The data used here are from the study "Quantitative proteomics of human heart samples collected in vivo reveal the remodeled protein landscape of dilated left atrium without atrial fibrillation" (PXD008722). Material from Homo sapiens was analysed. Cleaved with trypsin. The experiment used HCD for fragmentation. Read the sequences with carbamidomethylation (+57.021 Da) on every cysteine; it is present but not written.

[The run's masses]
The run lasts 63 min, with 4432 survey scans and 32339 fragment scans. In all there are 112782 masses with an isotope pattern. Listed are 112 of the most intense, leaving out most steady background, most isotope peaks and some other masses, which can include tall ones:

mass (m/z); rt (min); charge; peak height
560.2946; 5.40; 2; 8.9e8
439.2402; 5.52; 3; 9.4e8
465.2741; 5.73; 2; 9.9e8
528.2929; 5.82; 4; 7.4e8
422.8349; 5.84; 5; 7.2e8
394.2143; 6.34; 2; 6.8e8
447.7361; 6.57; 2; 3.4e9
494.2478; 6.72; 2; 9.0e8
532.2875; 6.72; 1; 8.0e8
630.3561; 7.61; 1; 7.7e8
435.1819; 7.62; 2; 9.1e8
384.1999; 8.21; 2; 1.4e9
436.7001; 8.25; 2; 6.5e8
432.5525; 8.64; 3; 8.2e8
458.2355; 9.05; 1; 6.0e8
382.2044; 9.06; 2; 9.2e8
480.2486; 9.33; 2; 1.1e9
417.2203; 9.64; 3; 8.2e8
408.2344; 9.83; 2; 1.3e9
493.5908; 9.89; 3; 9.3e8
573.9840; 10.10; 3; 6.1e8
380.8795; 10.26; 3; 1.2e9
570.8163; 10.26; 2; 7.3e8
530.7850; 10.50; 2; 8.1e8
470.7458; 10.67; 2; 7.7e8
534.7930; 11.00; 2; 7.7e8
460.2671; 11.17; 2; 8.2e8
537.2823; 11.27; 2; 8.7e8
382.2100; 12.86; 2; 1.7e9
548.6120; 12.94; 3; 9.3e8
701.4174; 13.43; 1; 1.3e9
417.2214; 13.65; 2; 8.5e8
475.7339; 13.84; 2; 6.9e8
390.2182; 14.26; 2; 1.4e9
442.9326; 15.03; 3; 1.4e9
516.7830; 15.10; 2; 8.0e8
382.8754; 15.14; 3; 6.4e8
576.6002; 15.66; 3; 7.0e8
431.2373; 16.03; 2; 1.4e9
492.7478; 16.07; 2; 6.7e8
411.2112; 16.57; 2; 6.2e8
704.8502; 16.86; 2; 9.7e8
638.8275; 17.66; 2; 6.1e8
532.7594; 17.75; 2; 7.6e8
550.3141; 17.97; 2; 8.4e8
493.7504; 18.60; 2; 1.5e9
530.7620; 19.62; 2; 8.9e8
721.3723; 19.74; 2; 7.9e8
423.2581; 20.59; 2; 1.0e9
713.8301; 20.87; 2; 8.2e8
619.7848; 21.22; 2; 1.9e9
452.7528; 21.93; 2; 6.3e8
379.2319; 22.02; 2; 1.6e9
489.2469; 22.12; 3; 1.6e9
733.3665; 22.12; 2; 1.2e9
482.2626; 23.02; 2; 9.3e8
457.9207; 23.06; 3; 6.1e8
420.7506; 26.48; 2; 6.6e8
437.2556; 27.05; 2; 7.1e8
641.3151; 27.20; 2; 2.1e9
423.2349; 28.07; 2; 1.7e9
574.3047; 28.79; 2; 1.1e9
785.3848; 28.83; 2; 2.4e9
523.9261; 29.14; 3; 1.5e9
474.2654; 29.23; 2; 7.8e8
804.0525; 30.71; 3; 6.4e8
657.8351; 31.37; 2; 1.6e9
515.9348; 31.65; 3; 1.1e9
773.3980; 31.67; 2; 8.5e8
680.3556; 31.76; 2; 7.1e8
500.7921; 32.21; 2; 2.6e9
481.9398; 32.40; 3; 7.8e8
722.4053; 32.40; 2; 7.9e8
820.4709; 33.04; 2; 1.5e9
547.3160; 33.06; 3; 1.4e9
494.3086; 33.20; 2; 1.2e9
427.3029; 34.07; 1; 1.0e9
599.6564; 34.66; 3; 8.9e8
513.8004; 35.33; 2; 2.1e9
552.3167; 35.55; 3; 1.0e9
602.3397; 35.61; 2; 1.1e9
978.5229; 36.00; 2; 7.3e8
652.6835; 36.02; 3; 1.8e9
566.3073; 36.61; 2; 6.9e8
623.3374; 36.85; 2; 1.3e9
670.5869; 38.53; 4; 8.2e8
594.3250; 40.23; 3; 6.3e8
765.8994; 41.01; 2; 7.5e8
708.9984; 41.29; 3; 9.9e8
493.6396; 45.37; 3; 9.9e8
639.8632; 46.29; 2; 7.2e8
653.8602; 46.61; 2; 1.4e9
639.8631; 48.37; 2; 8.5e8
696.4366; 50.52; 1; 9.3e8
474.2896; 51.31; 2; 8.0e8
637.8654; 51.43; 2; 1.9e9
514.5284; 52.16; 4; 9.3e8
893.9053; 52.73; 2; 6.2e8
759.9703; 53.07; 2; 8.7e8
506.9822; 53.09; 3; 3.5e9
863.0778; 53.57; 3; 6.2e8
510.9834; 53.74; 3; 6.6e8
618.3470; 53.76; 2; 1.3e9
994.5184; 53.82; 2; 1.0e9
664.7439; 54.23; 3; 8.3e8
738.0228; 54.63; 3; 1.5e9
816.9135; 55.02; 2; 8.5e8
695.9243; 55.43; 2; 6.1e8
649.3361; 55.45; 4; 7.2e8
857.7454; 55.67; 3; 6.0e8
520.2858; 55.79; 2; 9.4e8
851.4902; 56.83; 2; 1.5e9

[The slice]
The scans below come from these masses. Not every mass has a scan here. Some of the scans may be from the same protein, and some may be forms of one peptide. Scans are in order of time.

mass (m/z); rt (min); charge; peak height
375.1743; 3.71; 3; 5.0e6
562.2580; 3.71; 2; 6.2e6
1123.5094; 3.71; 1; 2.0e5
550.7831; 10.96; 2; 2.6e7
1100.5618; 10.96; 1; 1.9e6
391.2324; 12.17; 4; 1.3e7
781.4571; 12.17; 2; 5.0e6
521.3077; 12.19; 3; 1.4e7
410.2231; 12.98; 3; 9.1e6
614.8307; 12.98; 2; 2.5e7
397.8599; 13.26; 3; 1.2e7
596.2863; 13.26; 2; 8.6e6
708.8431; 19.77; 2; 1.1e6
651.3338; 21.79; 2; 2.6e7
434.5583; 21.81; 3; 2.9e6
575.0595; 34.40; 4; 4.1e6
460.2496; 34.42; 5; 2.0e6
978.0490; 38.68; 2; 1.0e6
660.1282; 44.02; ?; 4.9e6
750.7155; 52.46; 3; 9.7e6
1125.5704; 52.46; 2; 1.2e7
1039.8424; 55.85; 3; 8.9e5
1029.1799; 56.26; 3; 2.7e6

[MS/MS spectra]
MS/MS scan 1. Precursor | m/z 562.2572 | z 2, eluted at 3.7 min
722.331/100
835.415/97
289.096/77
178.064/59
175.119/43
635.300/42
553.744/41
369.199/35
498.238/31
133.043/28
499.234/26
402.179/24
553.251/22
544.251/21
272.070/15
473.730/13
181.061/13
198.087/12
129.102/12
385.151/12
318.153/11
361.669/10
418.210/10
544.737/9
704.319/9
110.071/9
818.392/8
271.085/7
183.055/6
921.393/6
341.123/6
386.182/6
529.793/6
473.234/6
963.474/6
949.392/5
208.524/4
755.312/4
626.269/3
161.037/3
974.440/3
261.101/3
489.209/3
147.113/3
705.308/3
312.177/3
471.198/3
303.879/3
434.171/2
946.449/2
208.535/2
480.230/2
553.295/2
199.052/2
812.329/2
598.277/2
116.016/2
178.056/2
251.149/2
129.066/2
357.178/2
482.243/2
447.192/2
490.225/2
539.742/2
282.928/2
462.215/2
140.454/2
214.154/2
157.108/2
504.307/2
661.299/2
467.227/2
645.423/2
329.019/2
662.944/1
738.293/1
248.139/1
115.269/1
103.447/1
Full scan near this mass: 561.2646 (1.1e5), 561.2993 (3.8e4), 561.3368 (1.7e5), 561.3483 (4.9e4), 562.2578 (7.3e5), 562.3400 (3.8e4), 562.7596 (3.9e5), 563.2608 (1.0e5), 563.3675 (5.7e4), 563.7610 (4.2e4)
Call: CQLSHEGHR [0.99]
Peak labels: y1+ (175.119) | y2+ (312.177) | y3+ (369.199) | y4+ (498.238) | y5+ (635.300) | y5++ (318.153) | y6+ (722.331) | y6++ (361.669) | y7+ (835.415) | y7++ (418.210) | y8+ (963.474) | y8++ (482.243) | b2+ (289.096) | b3+ (402.179) | b4+ (489.209) | b5+ (626.269) | b6+ (755.312) | b7+ (812.329) | b8+ (949.392) | y1-H2O+ (157.108) | y4-H2O+ (480.230) | y6-H2O+ (704.319) | y6-NH3+ (705.308) | y7-NH3+ (818.392) | y8-NH3+ (946.449) | y8-H2O++ (473.234) | y8-NH3++ (473.730) | b2-H2O+ (271.085) | b2-NH3+ (272.070) | b3-NH3+ (385.151) | b4-H2O+ (471.198) | b6-NH3+ (738.293) | a1+ (133.043) | a2+ (261.101) | a5+ (598.277) | a8+ (921.393) | p-H2O++ (553.251) | p-NH3++ (553.744) | internal LSHE (467.227) | Imm-H (110.071)

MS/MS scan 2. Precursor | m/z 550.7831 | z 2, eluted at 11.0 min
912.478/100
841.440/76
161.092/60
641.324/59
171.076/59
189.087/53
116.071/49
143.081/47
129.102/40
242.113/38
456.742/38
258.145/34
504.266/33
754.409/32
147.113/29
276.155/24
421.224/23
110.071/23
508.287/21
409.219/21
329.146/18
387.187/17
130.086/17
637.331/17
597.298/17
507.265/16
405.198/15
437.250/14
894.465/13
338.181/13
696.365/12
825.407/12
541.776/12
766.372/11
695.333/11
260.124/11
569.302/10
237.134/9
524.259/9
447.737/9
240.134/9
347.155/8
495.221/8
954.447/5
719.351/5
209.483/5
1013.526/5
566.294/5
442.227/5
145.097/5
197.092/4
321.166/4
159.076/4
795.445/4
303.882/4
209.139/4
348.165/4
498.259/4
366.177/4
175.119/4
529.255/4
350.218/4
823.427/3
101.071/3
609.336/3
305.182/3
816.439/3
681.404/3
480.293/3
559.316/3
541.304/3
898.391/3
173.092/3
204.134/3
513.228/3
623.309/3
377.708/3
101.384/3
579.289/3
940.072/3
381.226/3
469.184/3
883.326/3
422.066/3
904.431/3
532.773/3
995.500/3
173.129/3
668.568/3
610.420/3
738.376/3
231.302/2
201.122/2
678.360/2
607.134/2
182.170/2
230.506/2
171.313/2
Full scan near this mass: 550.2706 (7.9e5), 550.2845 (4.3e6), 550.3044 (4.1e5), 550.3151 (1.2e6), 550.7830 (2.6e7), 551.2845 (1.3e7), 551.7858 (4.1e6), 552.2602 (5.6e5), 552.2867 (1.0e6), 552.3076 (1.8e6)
Call: STASLHVEEK [0.99]
Peak labels: y1+ (147.113) | y2+ (276.155) | y3+ (405.198) | y4+ (504.266) | y5+ (641.324) | y5++ (321.166) | y6+ (754.409) | y6++ (377.708) | y7+ (841.440) | y7++ (421.224) | y8+ (912.478) | y8++ (456.742) | y9+ (1013.526) | y9++ (507.265) | b2+ (189.087) | b3+ (260.124) | b4+ (347.155) | b6+ (597.298) | b7+ (696.365) | b8+ (825.407) | b9+ (954.447) | y1-H2O+ (129.102) | y1-NH3+ (130.086) | y2-H2O+ (258.145) | y3-H2O+ (387.187) | y5-H2O+ (623.309) | y7-H2O+ (823.427) | y8-H2O+ (894.465) | y8-H2O++ (447.737) | y9-H2O++ (498.259) | b2-H2O+ (171.076) | b3-H2O+ (242.113) | b4-H2O+ (329.146) | b5-H2O+ (442.227) | b6-H2O+ (579.289) | b7-H2O+ (678.360) | a2+ (161.092) | a6+ (569.302) | p-H2O++ (541.776) | internal TA-CO (145.097) | internal AS (159.076) | internal TA (173.092) | internal SL-CO (173.129) | internal SL (201.122) | internal HV-CO (209.139) | internal HV (237.134) | internal SLH (338.181) | internal HVE-H2O (348.165) | internal LHV (350.218) | internal HVE (366.177) | internal ASLH (409.219) | internal SLHV (437.250) | internal HVEE (495.221) | Imm-H (110.071)

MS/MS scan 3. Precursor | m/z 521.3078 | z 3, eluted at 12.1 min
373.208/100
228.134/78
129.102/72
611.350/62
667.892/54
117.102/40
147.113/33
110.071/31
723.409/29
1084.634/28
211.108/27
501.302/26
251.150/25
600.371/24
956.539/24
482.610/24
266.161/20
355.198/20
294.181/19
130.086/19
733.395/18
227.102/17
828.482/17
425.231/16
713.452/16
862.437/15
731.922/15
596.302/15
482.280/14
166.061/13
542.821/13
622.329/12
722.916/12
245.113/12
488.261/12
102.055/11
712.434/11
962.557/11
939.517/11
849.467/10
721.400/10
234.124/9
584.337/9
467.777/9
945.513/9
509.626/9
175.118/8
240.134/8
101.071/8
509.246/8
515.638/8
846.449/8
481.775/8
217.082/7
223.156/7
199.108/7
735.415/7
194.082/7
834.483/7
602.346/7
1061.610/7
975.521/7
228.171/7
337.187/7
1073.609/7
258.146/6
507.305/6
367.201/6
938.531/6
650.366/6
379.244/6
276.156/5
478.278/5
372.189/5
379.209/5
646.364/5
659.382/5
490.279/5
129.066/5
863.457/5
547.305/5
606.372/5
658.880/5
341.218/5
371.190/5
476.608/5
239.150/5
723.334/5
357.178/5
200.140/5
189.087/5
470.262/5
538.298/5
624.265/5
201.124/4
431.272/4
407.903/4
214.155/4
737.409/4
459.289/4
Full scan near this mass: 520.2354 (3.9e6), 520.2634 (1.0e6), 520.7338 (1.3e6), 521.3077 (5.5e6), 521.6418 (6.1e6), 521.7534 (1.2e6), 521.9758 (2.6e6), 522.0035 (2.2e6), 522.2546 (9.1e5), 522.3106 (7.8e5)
Call: VQIHKQDIVKPEK [0.99]
Peak labels: y1+ (147.113) | y2+ (276.156) | y3+ (373.208) | y4+ (501.302) | y5+ (600.371) | y6+ (713.452) | y7+ (828.482) | y8+ (956.539) | y9+ (1084.634) | y9++ (542.821) | y10++ (611.350) | y10+++ (407.903) | y11++ (667.892) | y12++ (731.922) | b2+ (228.134) | b3+ (341.218) | b4+ (478.278) | b5+ (606.372) | b7++ (425.231) | b8++ (481.775) | b9+ (1061.610) | y1-H2O+ (129.102) | y1-NH3+ (130.086) | y2-H2O+ (258.146) | y3-H2O+ (355.198) | y8-H2O+ (938.531) | y8-NH3+ (939.517) | y8-NH3++ (470.262) | y10-H2O++ (602.346) | y11-NH3++ (659.382) | y12-H2O++ (722.916) | y12-NH3++ (723.409) | b2-NH3+ (211.108) | b8-NH3+ (945.513) | a2+ (200.140) | internal PE-CO (199.108) | internal IH-CO (223.156) | internal PE (227.102) | internal VK (228.171) | internal IH (251.150) | internal HK (266.161) | internal QDI (357.178) | internal KQD (372.189) | internal QIH (379.209) | internal IHK (379.244) | internal QIHK (507.305) | internal HKQD (509.246) | Imm-Q (101.071) | Imm-E (102.055) | Imm-H (110.071)

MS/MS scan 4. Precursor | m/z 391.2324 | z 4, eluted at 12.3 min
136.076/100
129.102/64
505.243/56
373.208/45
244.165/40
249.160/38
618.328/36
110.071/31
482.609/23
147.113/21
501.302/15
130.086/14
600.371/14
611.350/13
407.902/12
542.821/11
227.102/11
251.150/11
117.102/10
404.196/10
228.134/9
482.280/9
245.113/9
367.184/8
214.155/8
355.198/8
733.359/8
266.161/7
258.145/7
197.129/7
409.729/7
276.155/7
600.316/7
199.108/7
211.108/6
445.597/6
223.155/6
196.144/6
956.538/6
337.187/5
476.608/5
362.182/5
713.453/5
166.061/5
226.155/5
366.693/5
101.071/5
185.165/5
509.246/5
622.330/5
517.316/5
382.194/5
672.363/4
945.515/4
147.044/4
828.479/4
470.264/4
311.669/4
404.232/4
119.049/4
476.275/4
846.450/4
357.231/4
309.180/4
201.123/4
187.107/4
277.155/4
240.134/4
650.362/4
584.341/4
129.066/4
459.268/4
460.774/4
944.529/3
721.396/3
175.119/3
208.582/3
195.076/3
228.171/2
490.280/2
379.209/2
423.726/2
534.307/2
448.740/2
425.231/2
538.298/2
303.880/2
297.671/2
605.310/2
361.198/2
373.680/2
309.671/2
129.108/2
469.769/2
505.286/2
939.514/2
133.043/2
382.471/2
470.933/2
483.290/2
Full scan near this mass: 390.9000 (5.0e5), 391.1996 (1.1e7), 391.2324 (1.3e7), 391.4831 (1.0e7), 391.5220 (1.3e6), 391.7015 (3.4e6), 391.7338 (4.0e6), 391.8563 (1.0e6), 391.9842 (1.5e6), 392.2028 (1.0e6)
The same neutral mass as scan 3, in a different charge state and at about the same time. Shared peaks include that scan's y4+, y5+, y6+, y7+, y8+, y9++, y10++ and y10+++.
Call: VQIHKQDIVKPEK [0.99]
Peak labels: y1+ (147.113) | y2+ (276.155) | y3+ (373.208) | y3++ (187.107) | y4+ (501.302) | y5+ (600.371) | y6+ (713.453) | y6++ (357.231) | y7+ (828.479) | y8+ (956.538) | y9++ (542.821) | y10++ (611.350) | y10+++ (407.902) | y11+++ (445.597) | b2+ (228.134) | b7++ (425.231) | y1-H2O+ (129.102) | y1-NH3+ (130.086) | y2-H2O+ (258.145) | y3-H2O+ (355.198) | y4-H2O+ (483.290) | y8-NH3+ (939.514) | y8-H2O++ (469.769) | y8-NH3++ (470.264) | y9-NH3++ (534.307) | b2-NH3+ (211.108) | b8-H2O+ (944.529) | b8-NH3+ (945.515) | internal QIH (379.209) | internal HKQD (509.246) | Imm-Q (101.071) | Imm-H (110.071)

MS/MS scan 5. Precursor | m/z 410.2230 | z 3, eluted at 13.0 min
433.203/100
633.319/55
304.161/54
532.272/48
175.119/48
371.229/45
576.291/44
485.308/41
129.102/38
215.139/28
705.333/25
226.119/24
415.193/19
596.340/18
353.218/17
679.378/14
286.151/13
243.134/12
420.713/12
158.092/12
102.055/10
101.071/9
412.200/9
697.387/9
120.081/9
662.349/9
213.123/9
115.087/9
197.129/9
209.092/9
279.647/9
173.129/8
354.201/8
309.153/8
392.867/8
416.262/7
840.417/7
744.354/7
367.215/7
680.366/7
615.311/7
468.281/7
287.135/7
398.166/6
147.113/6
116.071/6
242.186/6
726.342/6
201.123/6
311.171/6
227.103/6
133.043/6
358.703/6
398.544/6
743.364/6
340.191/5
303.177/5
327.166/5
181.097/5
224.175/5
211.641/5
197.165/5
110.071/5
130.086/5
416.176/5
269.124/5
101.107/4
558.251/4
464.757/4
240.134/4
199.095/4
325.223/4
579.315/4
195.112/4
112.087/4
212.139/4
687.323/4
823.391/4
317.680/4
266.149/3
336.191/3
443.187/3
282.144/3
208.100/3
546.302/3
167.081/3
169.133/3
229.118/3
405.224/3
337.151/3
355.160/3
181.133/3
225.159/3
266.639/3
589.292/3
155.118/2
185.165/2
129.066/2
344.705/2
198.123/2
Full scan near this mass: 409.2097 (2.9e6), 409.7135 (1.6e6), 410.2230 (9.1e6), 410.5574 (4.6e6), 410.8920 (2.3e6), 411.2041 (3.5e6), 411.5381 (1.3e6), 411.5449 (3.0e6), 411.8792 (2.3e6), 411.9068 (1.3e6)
Call: KLEPQTVEER [0.99]
Peak labels: y1+ (175.119) | y2+ (304.161) | y3+ (433.203) | y4+ (532.272) | y4++ (266.639) | y5+ (633.319) | b2+ (242.186) | b3+ (371.229) | b4+ (468.281) | b5+ (596.340) | b6+ (697.387) | y1-NH3+ (158.092) | y2-H2O+ (286.151) | y2-NH3+ (287.135) | y3-H2O+ (415.193) | y3-NH3+ (416.176) | y3-H2O++ (208.100) | y5-H2O+ (615.311) | y6-H2O+ (743.364) | y6-NH3+ (744.354) | y7-H2O+ (840.417) | y7-H2O++ (420.713) | b2-H2O+ (224.175) | b2-NH3+ (225.159) | b3-H2O+ (353.218) | b3-NH3+ (354.201) | b5-NH3+ (579.315) | b6-H2O+ (679.378) | b6-NH3+ (680.366) | b6-H2O++ (340.191) | a1+ (101.107) | internal TV-CO (173.129) | internal PQ-CO (198.123) | internal TV (201.123) | internal EP-H2O (209.092) | internal LE-CO (215.139) | internal PQ (226.119) | internal EP (227.103) | internal VE (229.118) | internal LE (243.134) | internal PQT-H2O (309.153) | internal PQT (327.166) | internal EPQ-H2O (337.151) | internal EPQ (355.160) | Imm-Q (101.071) | Imm-E (102.055) | Imm-R-NH3 (112.087)

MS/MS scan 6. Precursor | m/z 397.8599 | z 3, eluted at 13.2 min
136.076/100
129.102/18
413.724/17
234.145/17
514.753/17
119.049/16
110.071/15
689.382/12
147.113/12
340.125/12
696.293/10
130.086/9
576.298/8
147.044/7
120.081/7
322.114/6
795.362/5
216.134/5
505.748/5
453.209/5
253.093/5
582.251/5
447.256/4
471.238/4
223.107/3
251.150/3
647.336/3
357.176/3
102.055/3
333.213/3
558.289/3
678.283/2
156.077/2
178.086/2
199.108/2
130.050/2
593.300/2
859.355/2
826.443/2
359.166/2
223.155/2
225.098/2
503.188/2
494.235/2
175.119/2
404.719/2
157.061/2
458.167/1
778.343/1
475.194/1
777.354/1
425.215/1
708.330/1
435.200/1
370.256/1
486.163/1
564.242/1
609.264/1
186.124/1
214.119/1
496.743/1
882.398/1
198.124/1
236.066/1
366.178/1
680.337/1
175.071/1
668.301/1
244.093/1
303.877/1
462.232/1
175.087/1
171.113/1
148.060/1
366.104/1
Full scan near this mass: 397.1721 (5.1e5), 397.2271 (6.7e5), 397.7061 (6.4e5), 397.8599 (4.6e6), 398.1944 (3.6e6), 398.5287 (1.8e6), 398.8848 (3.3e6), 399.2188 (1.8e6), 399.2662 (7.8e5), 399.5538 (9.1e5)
Call: YSDHLENVSK [0.99]
Peak labels: y1+ (147.113) | y2+ (234.145) | y3+ (333.213) | y4+ (447.256) | y5+ (576.298) | y6+ (689.382) | y7+ (826.443) | y7++ (413.724) | y8++ (471.238) | y9++ (514.753) | b4+ (503.188) | b7+ (859.355) | y1-H2O+ (129.102) | y1-NH3+ (130.086) | y2-H2O+ (216.134) | y5-H2O+ (558.289) | y7-H2O++ (404.719) | y8-H2O++ (462.232) | y9-H2O++ (505.748) | a2+ (223.107) | a4+ (475.194) | internal NV-CO (186.124) | internal NV (214.119) | internal HL-CO (223.155) | internal DH-CO (225.098) | internal EN (244.093) | internal HL (251.150) | internal DH (253.093) | internal SDH-H2O (322.114) | internal SDH (340.125) | internal LEN (357.176) | internal DHL (366.178) | internal SDHL (453.209) | internal HLEN (494.235) | Imm-E (102.055) | Imm-H (110.071) | Imm-Y (136.076)

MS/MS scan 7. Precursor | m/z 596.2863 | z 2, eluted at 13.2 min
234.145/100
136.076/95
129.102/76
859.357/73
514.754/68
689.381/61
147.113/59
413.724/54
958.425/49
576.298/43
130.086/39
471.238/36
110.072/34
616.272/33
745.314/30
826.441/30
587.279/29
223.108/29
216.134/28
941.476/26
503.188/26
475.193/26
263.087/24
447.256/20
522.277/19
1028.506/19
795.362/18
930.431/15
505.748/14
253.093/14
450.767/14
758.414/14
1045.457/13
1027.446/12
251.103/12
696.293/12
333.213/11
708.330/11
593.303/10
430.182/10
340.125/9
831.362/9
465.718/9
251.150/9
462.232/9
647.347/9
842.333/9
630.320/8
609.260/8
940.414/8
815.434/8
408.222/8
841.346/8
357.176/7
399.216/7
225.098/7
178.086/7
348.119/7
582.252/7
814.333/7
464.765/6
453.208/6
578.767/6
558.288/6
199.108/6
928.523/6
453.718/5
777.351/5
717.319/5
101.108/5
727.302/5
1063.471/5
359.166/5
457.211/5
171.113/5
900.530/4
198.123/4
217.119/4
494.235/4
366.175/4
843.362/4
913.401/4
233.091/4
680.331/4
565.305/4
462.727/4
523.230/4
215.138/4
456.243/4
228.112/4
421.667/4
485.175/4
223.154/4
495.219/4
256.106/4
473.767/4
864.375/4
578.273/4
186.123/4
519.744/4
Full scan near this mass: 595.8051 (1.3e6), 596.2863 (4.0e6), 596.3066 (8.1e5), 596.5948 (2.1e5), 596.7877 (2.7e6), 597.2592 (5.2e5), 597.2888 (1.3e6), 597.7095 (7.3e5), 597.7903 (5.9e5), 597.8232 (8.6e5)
The same neutral mass as scan 6, at another charge and at about the same time. Recurring here: that scan's y3+, y4+, y5+, y6+, y7+, y7++, y8++ and y9++.
Call: YSDHLENVSK [0.99]
Peak labels: y1+ (147.113) | y2+ (234.145) | y3+ (333.213) | y4+ (447.256) | y5+ (576.298) | y6+ (689.381) | y7+ (826.441) | y7++ (413.724) | y8+ (941.476) | y8++ (471.238) | y9+ (1028.506) | y9++ (514.754) | b2+ (251.103) | b4+ (503.188) | b5+ (616.272) | b6+ (745.314) | b7+ (859.357) | b7++ (430.182) | b8+ (958.425) | b9+ (1045.457) | b9++ (523.230) | y1-H2O+ (129.102) | y1-NH3+ (130.086) | y2-H2O+ (216.134) | y2-NH3+ (217.119) | y5-H2O+ (558.288) | y8-H2O++ (462.232) | y8-NH3++ (462.727) | y9-H2O++ (505.748) | b2-H2O+ (233.091) | b3-H2O+ (348.119) | b4-H2O+ (485.175) | b6-H2O+ (727.302) | b7-H2O+ (841.346) | b7-NH3+ (842.333) | b7-NH3++ (421.667) | b8-H2O+ (940.414) | b9-H2O+ (1027.446) | a2+ (223.108) | a4+ (475.193) | a6+ (717.319) | a7+ (831.362) | a8+ (930.431) | p-H2O++ (587.279) | internal HL-CO (223.154) | internal DH-CO (225.098) | internal HL (251.150) | internal DH (253.093) | internal SDH (340.125) | internal LEN (357.176) | internal DHL (366.175) | internal SDHL (453.208) | internal LENV (456.243) | internal HLEN (494.235) | internal DHLE (495.219) | Imm-K (101.108) | Imm-H (110.072) | Imm-Y (136.076)

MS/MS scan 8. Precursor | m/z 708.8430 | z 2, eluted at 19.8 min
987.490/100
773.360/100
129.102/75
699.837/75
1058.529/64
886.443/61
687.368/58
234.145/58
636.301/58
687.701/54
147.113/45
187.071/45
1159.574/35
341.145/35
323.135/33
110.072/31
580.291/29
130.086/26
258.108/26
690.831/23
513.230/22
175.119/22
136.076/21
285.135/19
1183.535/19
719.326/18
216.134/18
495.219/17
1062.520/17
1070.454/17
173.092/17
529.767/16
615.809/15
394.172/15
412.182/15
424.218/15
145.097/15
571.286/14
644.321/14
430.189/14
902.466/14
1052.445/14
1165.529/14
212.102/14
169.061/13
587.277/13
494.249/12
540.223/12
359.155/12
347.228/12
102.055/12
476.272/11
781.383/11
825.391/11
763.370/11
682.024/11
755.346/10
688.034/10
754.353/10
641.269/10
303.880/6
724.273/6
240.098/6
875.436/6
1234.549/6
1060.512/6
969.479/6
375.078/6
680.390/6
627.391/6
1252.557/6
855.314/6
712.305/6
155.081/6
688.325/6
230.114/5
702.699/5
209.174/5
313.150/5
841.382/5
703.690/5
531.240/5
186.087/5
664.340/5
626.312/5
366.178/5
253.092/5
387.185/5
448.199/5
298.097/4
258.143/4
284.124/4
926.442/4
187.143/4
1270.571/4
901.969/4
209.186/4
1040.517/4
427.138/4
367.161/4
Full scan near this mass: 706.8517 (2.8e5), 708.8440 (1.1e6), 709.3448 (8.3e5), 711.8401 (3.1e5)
Call: EGATATLHCELSK [0.99]
Peak labels: y1+ (147.113) | y2+ (234.145) | y3+ (347.228) | y4+ (476.272) | y5+ (636.301) | y6+ (773.360) | y6++ (387.185) | y7+ (886.443) | y8+ (987.490) | y8++ (494.249) | y9+ (1058.529) | y9++ (529.767) | y10+ (1159.574) | y10++ (580.291) | y11++ (615.809) | b2+ (187.071) | b3+ (258.108) | b4+ (359.155) | b5+ (430.189) | b6+ (531.240) | b7+ (644.321) | b8+ (781.383) | b10+ (1070.454) | b11+ (1183.535) | b12+ (1270.571) | y1-H2O+ (129.102) | y1-NH3+ (130.086) | y2-H2O+ (216.134) | y6-H2O+ (755.346) | y8-H2O+ (969.479) | y9-H2O+ (1040.517) | y10-H2O++ (571.286) | b2-H2O+ (169.061) | b3-H2O+ (240.098) | b4-H2O+ (341.145) | b5-H2O+ (412.182) | b6-H2O+ (513.230) | b7-H2O+ (626.312) | b8-H2O+ (763.370) | b10-H2O+ (1052.445) | b11-H2O+ (1165.529) | b12-H2O+ (1252.557) | a1+ (102.055) | a3+ (230.114) | p-H2O++ (699.837) | internal AT-CO (145.097) | internal AT-H2O (155.081) | internal AT (173.092) | internal HC (298.097) | internal HCE (427.138) | internal LHCE (540.223) | Imm-H (110.072)

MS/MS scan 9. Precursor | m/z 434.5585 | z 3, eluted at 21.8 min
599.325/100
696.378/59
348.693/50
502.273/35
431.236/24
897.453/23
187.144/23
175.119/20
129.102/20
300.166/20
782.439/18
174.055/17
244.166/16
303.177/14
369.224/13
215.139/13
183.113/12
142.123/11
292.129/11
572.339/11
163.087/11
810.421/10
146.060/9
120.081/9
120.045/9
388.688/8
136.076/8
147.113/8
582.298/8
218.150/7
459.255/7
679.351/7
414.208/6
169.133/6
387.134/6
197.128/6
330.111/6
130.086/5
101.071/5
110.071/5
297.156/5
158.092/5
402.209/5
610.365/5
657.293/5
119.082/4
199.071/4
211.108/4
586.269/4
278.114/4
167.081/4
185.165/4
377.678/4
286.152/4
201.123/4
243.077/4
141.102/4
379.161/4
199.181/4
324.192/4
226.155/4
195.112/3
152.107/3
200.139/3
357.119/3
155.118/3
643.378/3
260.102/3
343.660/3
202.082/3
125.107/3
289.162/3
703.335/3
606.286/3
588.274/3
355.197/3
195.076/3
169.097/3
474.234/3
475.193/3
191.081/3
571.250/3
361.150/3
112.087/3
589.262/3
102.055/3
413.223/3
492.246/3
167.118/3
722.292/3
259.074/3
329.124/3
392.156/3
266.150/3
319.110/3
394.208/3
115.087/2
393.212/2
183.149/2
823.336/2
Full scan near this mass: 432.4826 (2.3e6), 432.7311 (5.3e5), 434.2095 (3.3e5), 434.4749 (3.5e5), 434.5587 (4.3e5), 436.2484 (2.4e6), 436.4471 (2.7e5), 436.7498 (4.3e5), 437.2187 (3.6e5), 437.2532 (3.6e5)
Call: ITW(kyn)SNPPAQGAR [0.90]
Peak labels: y1+ (175.119) | y3+ (303.177) | y4+ (431.236) | y5+ (502.273) | y6+ (599.325) | y6++ (300.166) | y7+ (696.378) | y7++ (348.693) | y8+ (810.421) | y9+ (897.453) | b2+ (215.139) | b4+ (492.246) | b5+ (606.286) | b6+ (703.335) | y1-NH3+ (158.092) | y3-NH3+ (286.152) | y4-H2O+ (413.223) | y4-NH3+ (414.208) | y6-NH3+ (582.298) | y7-NH3+ (679.351) | b2-H2O+ (197.128) | b4-H2O+ (474.234) | b5-H2O+ (588.274) | b5-NH3+ (589.262) | a2+ (187.144) | internal PA-CO (141.102) | internal PP-CO (167.118) | internal PA (169.097) | internal PP (195.112) | internal SN (202.082) | internal W(kyn)S-H2O (260.102) | internal PPA (266.150) | internal W(kyn)S (278.114) | internal TW(kyn) (292.129) | internal PAQ (297.156) | internal TW(kyn)S-H2O (361.150) | internal TW(kyn)S (379.161) | internal W(kyn)SN (392.156) | internal PPAQ (394.208) | Imm-Q (101.071) | Imm-R-NH3 (112.087)

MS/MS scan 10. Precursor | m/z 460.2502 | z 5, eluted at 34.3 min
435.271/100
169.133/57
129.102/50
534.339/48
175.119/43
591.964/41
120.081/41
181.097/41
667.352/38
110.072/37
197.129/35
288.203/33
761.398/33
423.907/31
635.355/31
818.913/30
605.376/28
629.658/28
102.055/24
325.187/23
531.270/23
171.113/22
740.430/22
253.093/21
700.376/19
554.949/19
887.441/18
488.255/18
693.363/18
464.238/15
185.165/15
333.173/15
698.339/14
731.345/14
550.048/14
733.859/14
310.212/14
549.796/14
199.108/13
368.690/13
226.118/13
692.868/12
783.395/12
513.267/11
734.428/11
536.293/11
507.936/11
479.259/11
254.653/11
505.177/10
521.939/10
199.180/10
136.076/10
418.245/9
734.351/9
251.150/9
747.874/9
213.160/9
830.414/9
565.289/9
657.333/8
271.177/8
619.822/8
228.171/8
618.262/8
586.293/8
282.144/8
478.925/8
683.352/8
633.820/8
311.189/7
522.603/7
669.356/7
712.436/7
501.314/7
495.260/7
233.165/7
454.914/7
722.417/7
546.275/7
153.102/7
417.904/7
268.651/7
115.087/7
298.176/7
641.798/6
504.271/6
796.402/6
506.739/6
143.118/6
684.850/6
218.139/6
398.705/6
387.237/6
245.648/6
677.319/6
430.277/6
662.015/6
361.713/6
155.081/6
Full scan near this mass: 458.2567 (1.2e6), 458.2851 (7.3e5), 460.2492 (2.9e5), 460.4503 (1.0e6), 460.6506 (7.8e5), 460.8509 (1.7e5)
Call: TPVLLHDHDERLHEAVFLR [0.99]
Peak labels: y1+ (175.119) | y2+ (288.203) | y3+ (435.271) | y3++ (218.139) | y4+ (534.339) | y5+ (605.376) | y10++ (635.355) | y10+++ (423.907) | y11++ (692.868) | y12++ (761.398) | y12+++ (507.936) | y13++ (818.913) | y13+++ (546.275) | y14++ (887.441) | y14+++ (591.964) | y15+++ (629.658) | y16+++ (667.352) | y17+++ (700.376) | b2+ (199.108) | b3+ (298.176) | b11++ (657.333) | b13+++ (521.939) | y2-NH3+ (271.177) | y3-NH3+ (418.245) | b2-H2O+ (181.097) | a2+ (171.113) | internal PV-CO (169.133) | internal VL-CO (185.165) | internal PV (197.129) | internal VL (213.160) | internal LH (251.150) | internal HD (253.093) | internal PVL (310.212) | internal LLHD (479.259) | internal HDHD (505.177) | internal ERLH (536.293) | Imm-E (102.055) | Imm-H (110.072) | Imm-F (120.081)

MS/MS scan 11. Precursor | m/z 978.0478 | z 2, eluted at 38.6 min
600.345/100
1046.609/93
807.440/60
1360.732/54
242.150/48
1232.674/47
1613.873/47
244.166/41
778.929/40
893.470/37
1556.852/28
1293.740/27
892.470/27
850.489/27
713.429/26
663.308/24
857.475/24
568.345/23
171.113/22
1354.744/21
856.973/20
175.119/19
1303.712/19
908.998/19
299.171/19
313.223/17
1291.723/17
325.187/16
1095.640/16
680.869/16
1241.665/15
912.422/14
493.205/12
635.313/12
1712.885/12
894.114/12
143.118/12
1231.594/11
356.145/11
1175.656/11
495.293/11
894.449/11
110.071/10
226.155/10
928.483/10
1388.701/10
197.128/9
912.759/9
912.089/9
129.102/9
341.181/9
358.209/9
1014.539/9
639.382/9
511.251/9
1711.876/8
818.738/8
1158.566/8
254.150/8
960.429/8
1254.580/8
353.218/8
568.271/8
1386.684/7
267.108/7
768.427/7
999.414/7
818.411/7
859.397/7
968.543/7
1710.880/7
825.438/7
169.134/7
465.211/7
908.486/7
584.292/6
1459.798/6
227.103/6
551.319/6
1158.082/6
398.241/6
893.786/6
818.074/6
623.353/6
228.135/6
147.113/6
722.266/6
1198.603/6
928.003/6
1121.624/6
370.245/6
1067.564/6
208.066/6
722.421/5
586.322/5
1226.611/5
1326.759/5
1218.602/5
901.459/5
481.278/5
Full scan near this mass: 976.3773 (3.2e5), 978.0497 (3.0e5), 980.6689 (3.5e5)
Call: VAAVGPVGAGEPVHLPQTVR at M+1 [0.99]
Peak labels: y1+ (175.119) | y5+ (600.345) | y6+ (713.429) | y7+ (850.489) | y9+ (1046.609) | y10+ (1175.656) | y11+ (1232.674) | y12+ (1303.712) | y13+ (1360.732) | y13++ (680.869) | y14+ (1459.798) | y15+ (1556.852) | y15++ (778.929) | y16+ (1613.873) | y16++ (807.440) | y17++ (856.973) | y19++ (928.003) | b2+ (171.113) | b3+ (242.150) | b5+ (398.241) | b6+ (495.293) | b9+ (722.421) | b11+ (908.486) | b14+ (1241.665) | b15+ (1354.744) | y3-NH3+ (358.209) | a2+ (143.118) | a5+ (370.245) | a15+ (1326.759) | p-H2O++ (968.543) | internal PV-CO (169.134) | internal PV (197.128) | internal EP (227.103) | internal AVG (228.135) | internal VGP (254.150) | internal AAVG (299.171) | internal AVGP (325.187) | internal VGPV (353.218) | internal PVGAGE (511.251) | Imm-H (110.071) | y17++ iso1 (857.475)

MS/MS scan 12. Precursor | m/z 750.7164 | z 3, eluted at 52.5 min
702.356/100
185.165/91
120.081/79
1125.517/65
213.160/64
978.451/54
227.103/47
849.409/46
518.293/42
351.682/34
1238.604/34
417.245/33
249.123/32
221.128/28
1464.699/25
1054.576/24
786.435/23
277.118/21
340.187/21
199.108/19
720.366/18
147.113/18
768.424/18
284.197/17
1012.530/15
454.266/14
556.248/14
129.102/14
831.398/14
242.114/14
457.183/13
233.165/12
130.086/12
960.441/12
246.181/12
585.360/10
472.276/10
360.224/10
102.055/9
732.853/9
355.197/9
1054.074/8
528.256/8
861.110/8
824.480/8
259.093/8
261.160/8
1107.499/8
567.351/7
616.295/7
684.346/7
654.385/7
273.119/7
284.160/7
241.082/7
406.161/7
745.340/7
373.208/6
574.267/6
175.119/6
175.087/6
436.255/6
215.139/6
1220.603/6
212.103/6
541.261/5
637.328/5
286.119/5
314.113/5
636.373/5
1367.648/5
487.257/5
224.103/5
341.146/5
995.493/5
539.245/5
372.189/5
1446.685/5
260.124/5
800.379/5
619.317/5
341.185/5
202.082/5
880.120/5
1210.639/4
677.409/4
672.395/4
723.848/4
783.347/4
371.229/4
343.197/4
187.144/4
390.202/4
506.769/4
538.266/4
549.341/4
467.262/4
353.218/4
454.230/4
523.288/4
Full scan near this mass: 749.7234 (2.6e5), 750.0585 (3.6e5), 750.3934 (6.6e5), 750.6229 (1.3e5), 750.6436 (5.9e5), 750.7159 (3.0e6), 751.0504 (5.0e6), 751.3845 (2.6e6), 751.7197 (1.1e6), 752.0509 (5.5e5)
Call: IVASTLSNPELFEEW(ox)TGNVK [0.90]
Peak labels: y1+ (147.113) | y2+ (246.181) | y3+ (360.224) | y4+ (417.245) | y5+ (518.293) | y6+ (720.366) | y7+ (849.409) | y8+ (978.451) | y9+ (1125.517) | y10+ (1238.604) | y11+ (1367.648) | y12+ (1464.699) | y12++ (732.853) | b2+ (213.160) | b3+ (284.197) | b4+ (371.229) | b5+ (472.276) | b6+ (585.360) | b7+ (672.395) | b8+ (786.435) | b10+ (1012.530) | y1-H2O+ (129.102) | y1-NH3+ (130.086) | y3-NH3+ (343.197) | y6-H2O+ (702.356) | y6-H2O++ (351.682) | y7-H2O+ (831.398) | y8-H2O+ (960.441) | y10-H2O+ (1220.603) | y12-H2O+ (1446.685) | y12-H2O++ (723.848) | b4-H2O+ (353.218) | b5-H2O+ (454.266) | b6-H2O+ (567.351) | b7-H2O+ (654.385) | b8-H2O+ (768.424) | a2+ (185.165) | internal TL-CO (187.144) | internal PE-CO (199.108) | internal SN (202.082) | internal NP (212.103) | internal TL (215.139) | internal PE (227.103) | internal LF-CO (233.165) | internal EE-H2O (241.082) | internal AST-H2O (242.114) | internal FE-CO (249.123) | internal EE (259.093) | internal AST (260.124) | internal LF (261.160) | internal TGN (273.119) | internal FE (277.118) | internal PEL (340.187) | internal NPE (341.146) | internal TGNV (372.189) | internal ASTL (373.208) | internal ELF (390.202) | internal FEE (406.161) | internal NPEL (454.230) | internal PELF (487.257) | internal PELFE (616.295) | internal PELFEE (745.340) | Imm-E (102.055) | Imm-F (120.081)

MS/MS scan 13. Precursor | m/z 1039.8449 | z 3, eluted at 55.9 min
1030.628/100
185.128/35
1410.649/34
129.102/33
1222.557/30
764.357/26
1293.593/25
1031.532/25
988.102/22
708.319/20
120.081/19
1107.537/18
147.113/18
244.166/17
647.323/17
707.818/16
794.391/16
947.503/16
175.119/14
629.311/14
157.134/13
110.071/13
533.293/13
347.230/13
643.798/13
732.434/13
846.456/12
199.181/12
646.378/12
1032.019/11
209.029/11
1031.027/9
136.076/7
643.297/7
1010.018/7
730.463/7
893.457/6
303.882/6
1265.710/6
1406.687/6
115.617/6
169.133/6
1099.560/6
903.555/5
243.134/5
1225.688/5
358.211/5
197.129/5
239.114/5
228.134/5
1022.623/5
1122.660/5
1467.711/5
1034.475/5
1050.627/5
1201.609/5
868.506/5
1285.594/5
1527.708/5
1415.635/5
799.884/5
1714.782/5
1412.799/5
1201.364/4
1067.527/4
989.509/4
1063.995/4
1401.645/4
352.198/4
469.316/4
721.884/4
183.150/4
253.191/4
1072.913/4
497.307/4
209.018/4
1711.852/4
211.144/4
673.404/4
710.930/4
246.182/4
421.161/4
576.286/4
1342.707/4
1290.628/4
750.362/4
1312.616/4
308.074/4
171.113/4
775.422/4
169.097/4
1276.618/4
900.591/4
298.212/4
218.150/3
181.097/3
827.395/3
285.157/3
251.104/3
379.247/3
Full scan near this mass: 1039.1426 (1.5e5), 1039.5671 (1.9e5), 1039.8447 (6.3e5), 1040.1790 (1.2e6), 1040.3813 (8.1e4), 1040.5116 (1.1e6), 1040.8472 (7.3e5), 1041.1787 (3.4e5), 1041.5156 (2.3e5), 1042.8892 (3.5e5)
Call: LALPVW(diox)RPPDFEEELADCTAELGETVK [0.85]
Peak labels: y1+ (147.113) | y2+ (246.182) | y3+ (347.230) | y5+ (533.293) | y6+ (646.378) | y7+ (775.422) | y8+ (846.456) | y9+ (947.503) | y10+ (1107.537) | y11+ (1222.557) | y12+ (1293.593) | y13+ (1406.687) | y24++ (1410.649) | b2+ (185.128) | b3+ (298.212) | b7+ (868.506) | b14+ (1711.852) | y1-H2O+ (129.102) | y24-H2O++ (1401.645) | a2+ (157.134) | Imm-F (120.081)

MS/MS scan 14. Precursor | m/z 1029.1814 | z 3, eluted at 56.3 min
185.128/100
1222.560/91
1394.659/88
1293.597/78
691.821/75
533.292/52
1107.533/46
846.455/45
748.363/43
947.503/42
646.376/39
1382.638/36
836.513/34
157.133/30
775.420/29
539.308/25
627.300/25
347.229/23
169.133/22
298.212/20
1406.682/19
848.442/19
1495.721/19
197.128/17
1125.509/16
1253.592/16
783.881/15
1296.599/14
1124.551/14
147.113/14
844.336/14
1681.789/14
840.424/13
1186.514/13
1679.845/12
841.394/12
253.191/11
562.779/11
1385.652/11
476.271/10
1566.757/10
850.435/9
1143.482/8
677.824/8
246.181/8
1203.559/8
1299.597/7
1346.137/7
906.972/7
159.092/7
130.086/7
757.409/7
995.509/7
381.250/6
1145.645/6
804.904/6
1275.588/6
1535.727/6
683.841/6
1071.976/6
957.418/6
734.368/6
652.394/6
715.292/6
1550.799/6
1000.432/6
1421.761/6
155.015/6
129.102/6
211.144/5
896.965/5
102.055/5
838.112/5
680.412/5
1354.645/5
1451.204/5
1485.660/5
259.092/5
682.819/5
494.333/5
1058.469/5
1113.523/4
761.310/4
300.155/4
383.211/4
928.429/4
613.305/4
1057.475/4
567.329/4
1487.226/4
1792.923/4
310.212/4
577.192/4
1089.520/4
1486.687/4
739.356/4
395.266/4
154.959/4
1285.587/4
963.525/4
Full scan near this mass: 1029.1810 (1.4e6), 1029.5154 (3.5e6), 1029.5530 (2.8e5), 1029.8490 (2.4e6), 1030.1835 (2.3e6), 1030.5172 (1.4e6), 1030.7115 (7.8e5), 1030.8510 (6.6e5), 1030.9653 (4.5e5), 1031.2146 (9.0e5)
Compared with scan 13, this peptide measures about 31.99 Da lighter. Shared peaks include that scan's y6+, y7+, y8+, y9+, y10+, y11+, y12+ and y13+. Shifted by that mass, divided by the ion's charge: that scan's b7+ to 836.513, b14+ to 1679.845, y24++ to 1394.659.
Call: LALPVWRPPDFEEELADCTAELGETVK [0.99]
Peak labels: y1+ (147.113) | y2+ (246.181) | y3+ (347.229) | y4+ (476.271) | y5+ (533.292) | y6+ (646.376) | y7+ (775.420) | y8+ (846.455) | y9+ (947.503) | y10+ (1107.533) | y11+ (1222.560) | y12+ (1293.597) | y13+ (1406.682) | y14+ (1535.727) | y20++ (1125.509) | y21++ (1203.559) | y22++ (1296.599) | y23++ (1346.137) | y24++ (1394.659) | y25++ (1451.204) | b2+ (185.128) | b3+ (298.212) | b4+ (395.266) | b5+ (494.333) | b6+ (680.412) | b7+ (836.513) | b10+ (1145.645) | b12+ (1421.761) | b13+ (1550.799) | b14+ (1679.845) | b14++ (840.424) | b15+ (1792.923) | b15++ (896.965) | y1-H2O+ (129.102) | y1-NH3+ (130.086) | y7-H2O+ (757.409) | y10-H2O+ (1089.520) | y12-H2O+ (1275.588) | y24-H2O++ (1385.652) | a2+ (157.133) | internal PV-CO (169.133) | internal PV (197.128) | internal LP (211.144) | internal EE (259.092) | internal LAD (300.155) | internal LPV (310.212) | internal ALPV (381.250) | internal PVWR (539.308) | internal PPDFEE (715.292) | Imm-E (102.055) | Imm-W (159.092)

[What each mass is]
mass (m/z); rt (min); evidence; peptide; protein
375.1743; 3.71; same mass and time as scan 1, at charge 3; CQLSHEGHR; OBSCN
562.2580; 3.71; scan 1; CQLSHEGHR; OBSCN
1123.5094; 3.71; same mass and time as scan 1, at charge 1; CQLSHEGHR; OBSCN
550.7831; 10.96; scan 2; STASLHVEEK; OBSCN
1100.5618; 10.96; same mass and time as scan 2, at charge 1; STASLHVEEK; OBSCN
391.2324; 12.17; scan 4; VQIHKQDIVKPEK; TRDN
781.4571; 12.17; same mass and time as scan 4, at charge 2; VQIHKQDIVKPEK; TRDN
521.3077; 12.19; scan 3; VQIHKQDIVKPEK; TRDN
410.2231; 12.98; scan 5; KLEPQTVEER; OBSCN
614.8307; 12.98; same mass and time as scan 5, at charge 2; KLEPQTVEER; OBSCN
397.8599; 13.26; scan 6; YSDHLENVSK; TRIM55
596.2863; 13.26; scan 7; YSDHLENVSK; TRIM55
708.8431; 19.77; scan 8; EGATATLHCELSK; a variant or close relative of OBSCN
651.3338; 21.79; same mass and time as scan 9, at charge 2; ITW(kyn)SNPPAQGAR; GOT1
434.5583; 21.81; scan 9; ITW(kyn)SNPPAQGAR; GOT1
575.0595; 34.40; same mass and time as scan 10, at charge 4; TPVLLHDHDERLHEAVFLR; ACY1
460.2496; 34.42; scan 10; TPVLLHDHDERLHEAVFLR; ACY1
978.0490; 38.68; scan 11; VAAVGPVGAGEPVHLPQTVR at M+1; OBSCN
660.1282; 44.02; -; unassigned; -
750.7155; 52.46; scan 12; IVASTLSNPELFEEW(ox)TGNVK; GOT1
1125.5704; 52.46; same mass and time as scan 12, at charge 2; IVASTLSNPELFEEW(ox)TGNVK; GOT1
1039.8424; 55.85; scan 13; LALPVW(diox)RPPDFEEELADCTAELGETVK; OBSCN
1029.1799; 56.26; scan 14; LALPVWRPPDFEEELADCTAELGETVK; OBSCN

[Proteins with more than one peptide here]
- Scans 1, 2, 5, 8, 11, 13 and 14: 6 peptides of Obscurin (OBSCN, Q5VST9) or of its close relatives.
- Scans 9 and 12: 2 peptides of Aspartate aminotransferase, cytoplasmic (GOT1, P17174). These scans cover residues 294-325 of its 413 residues.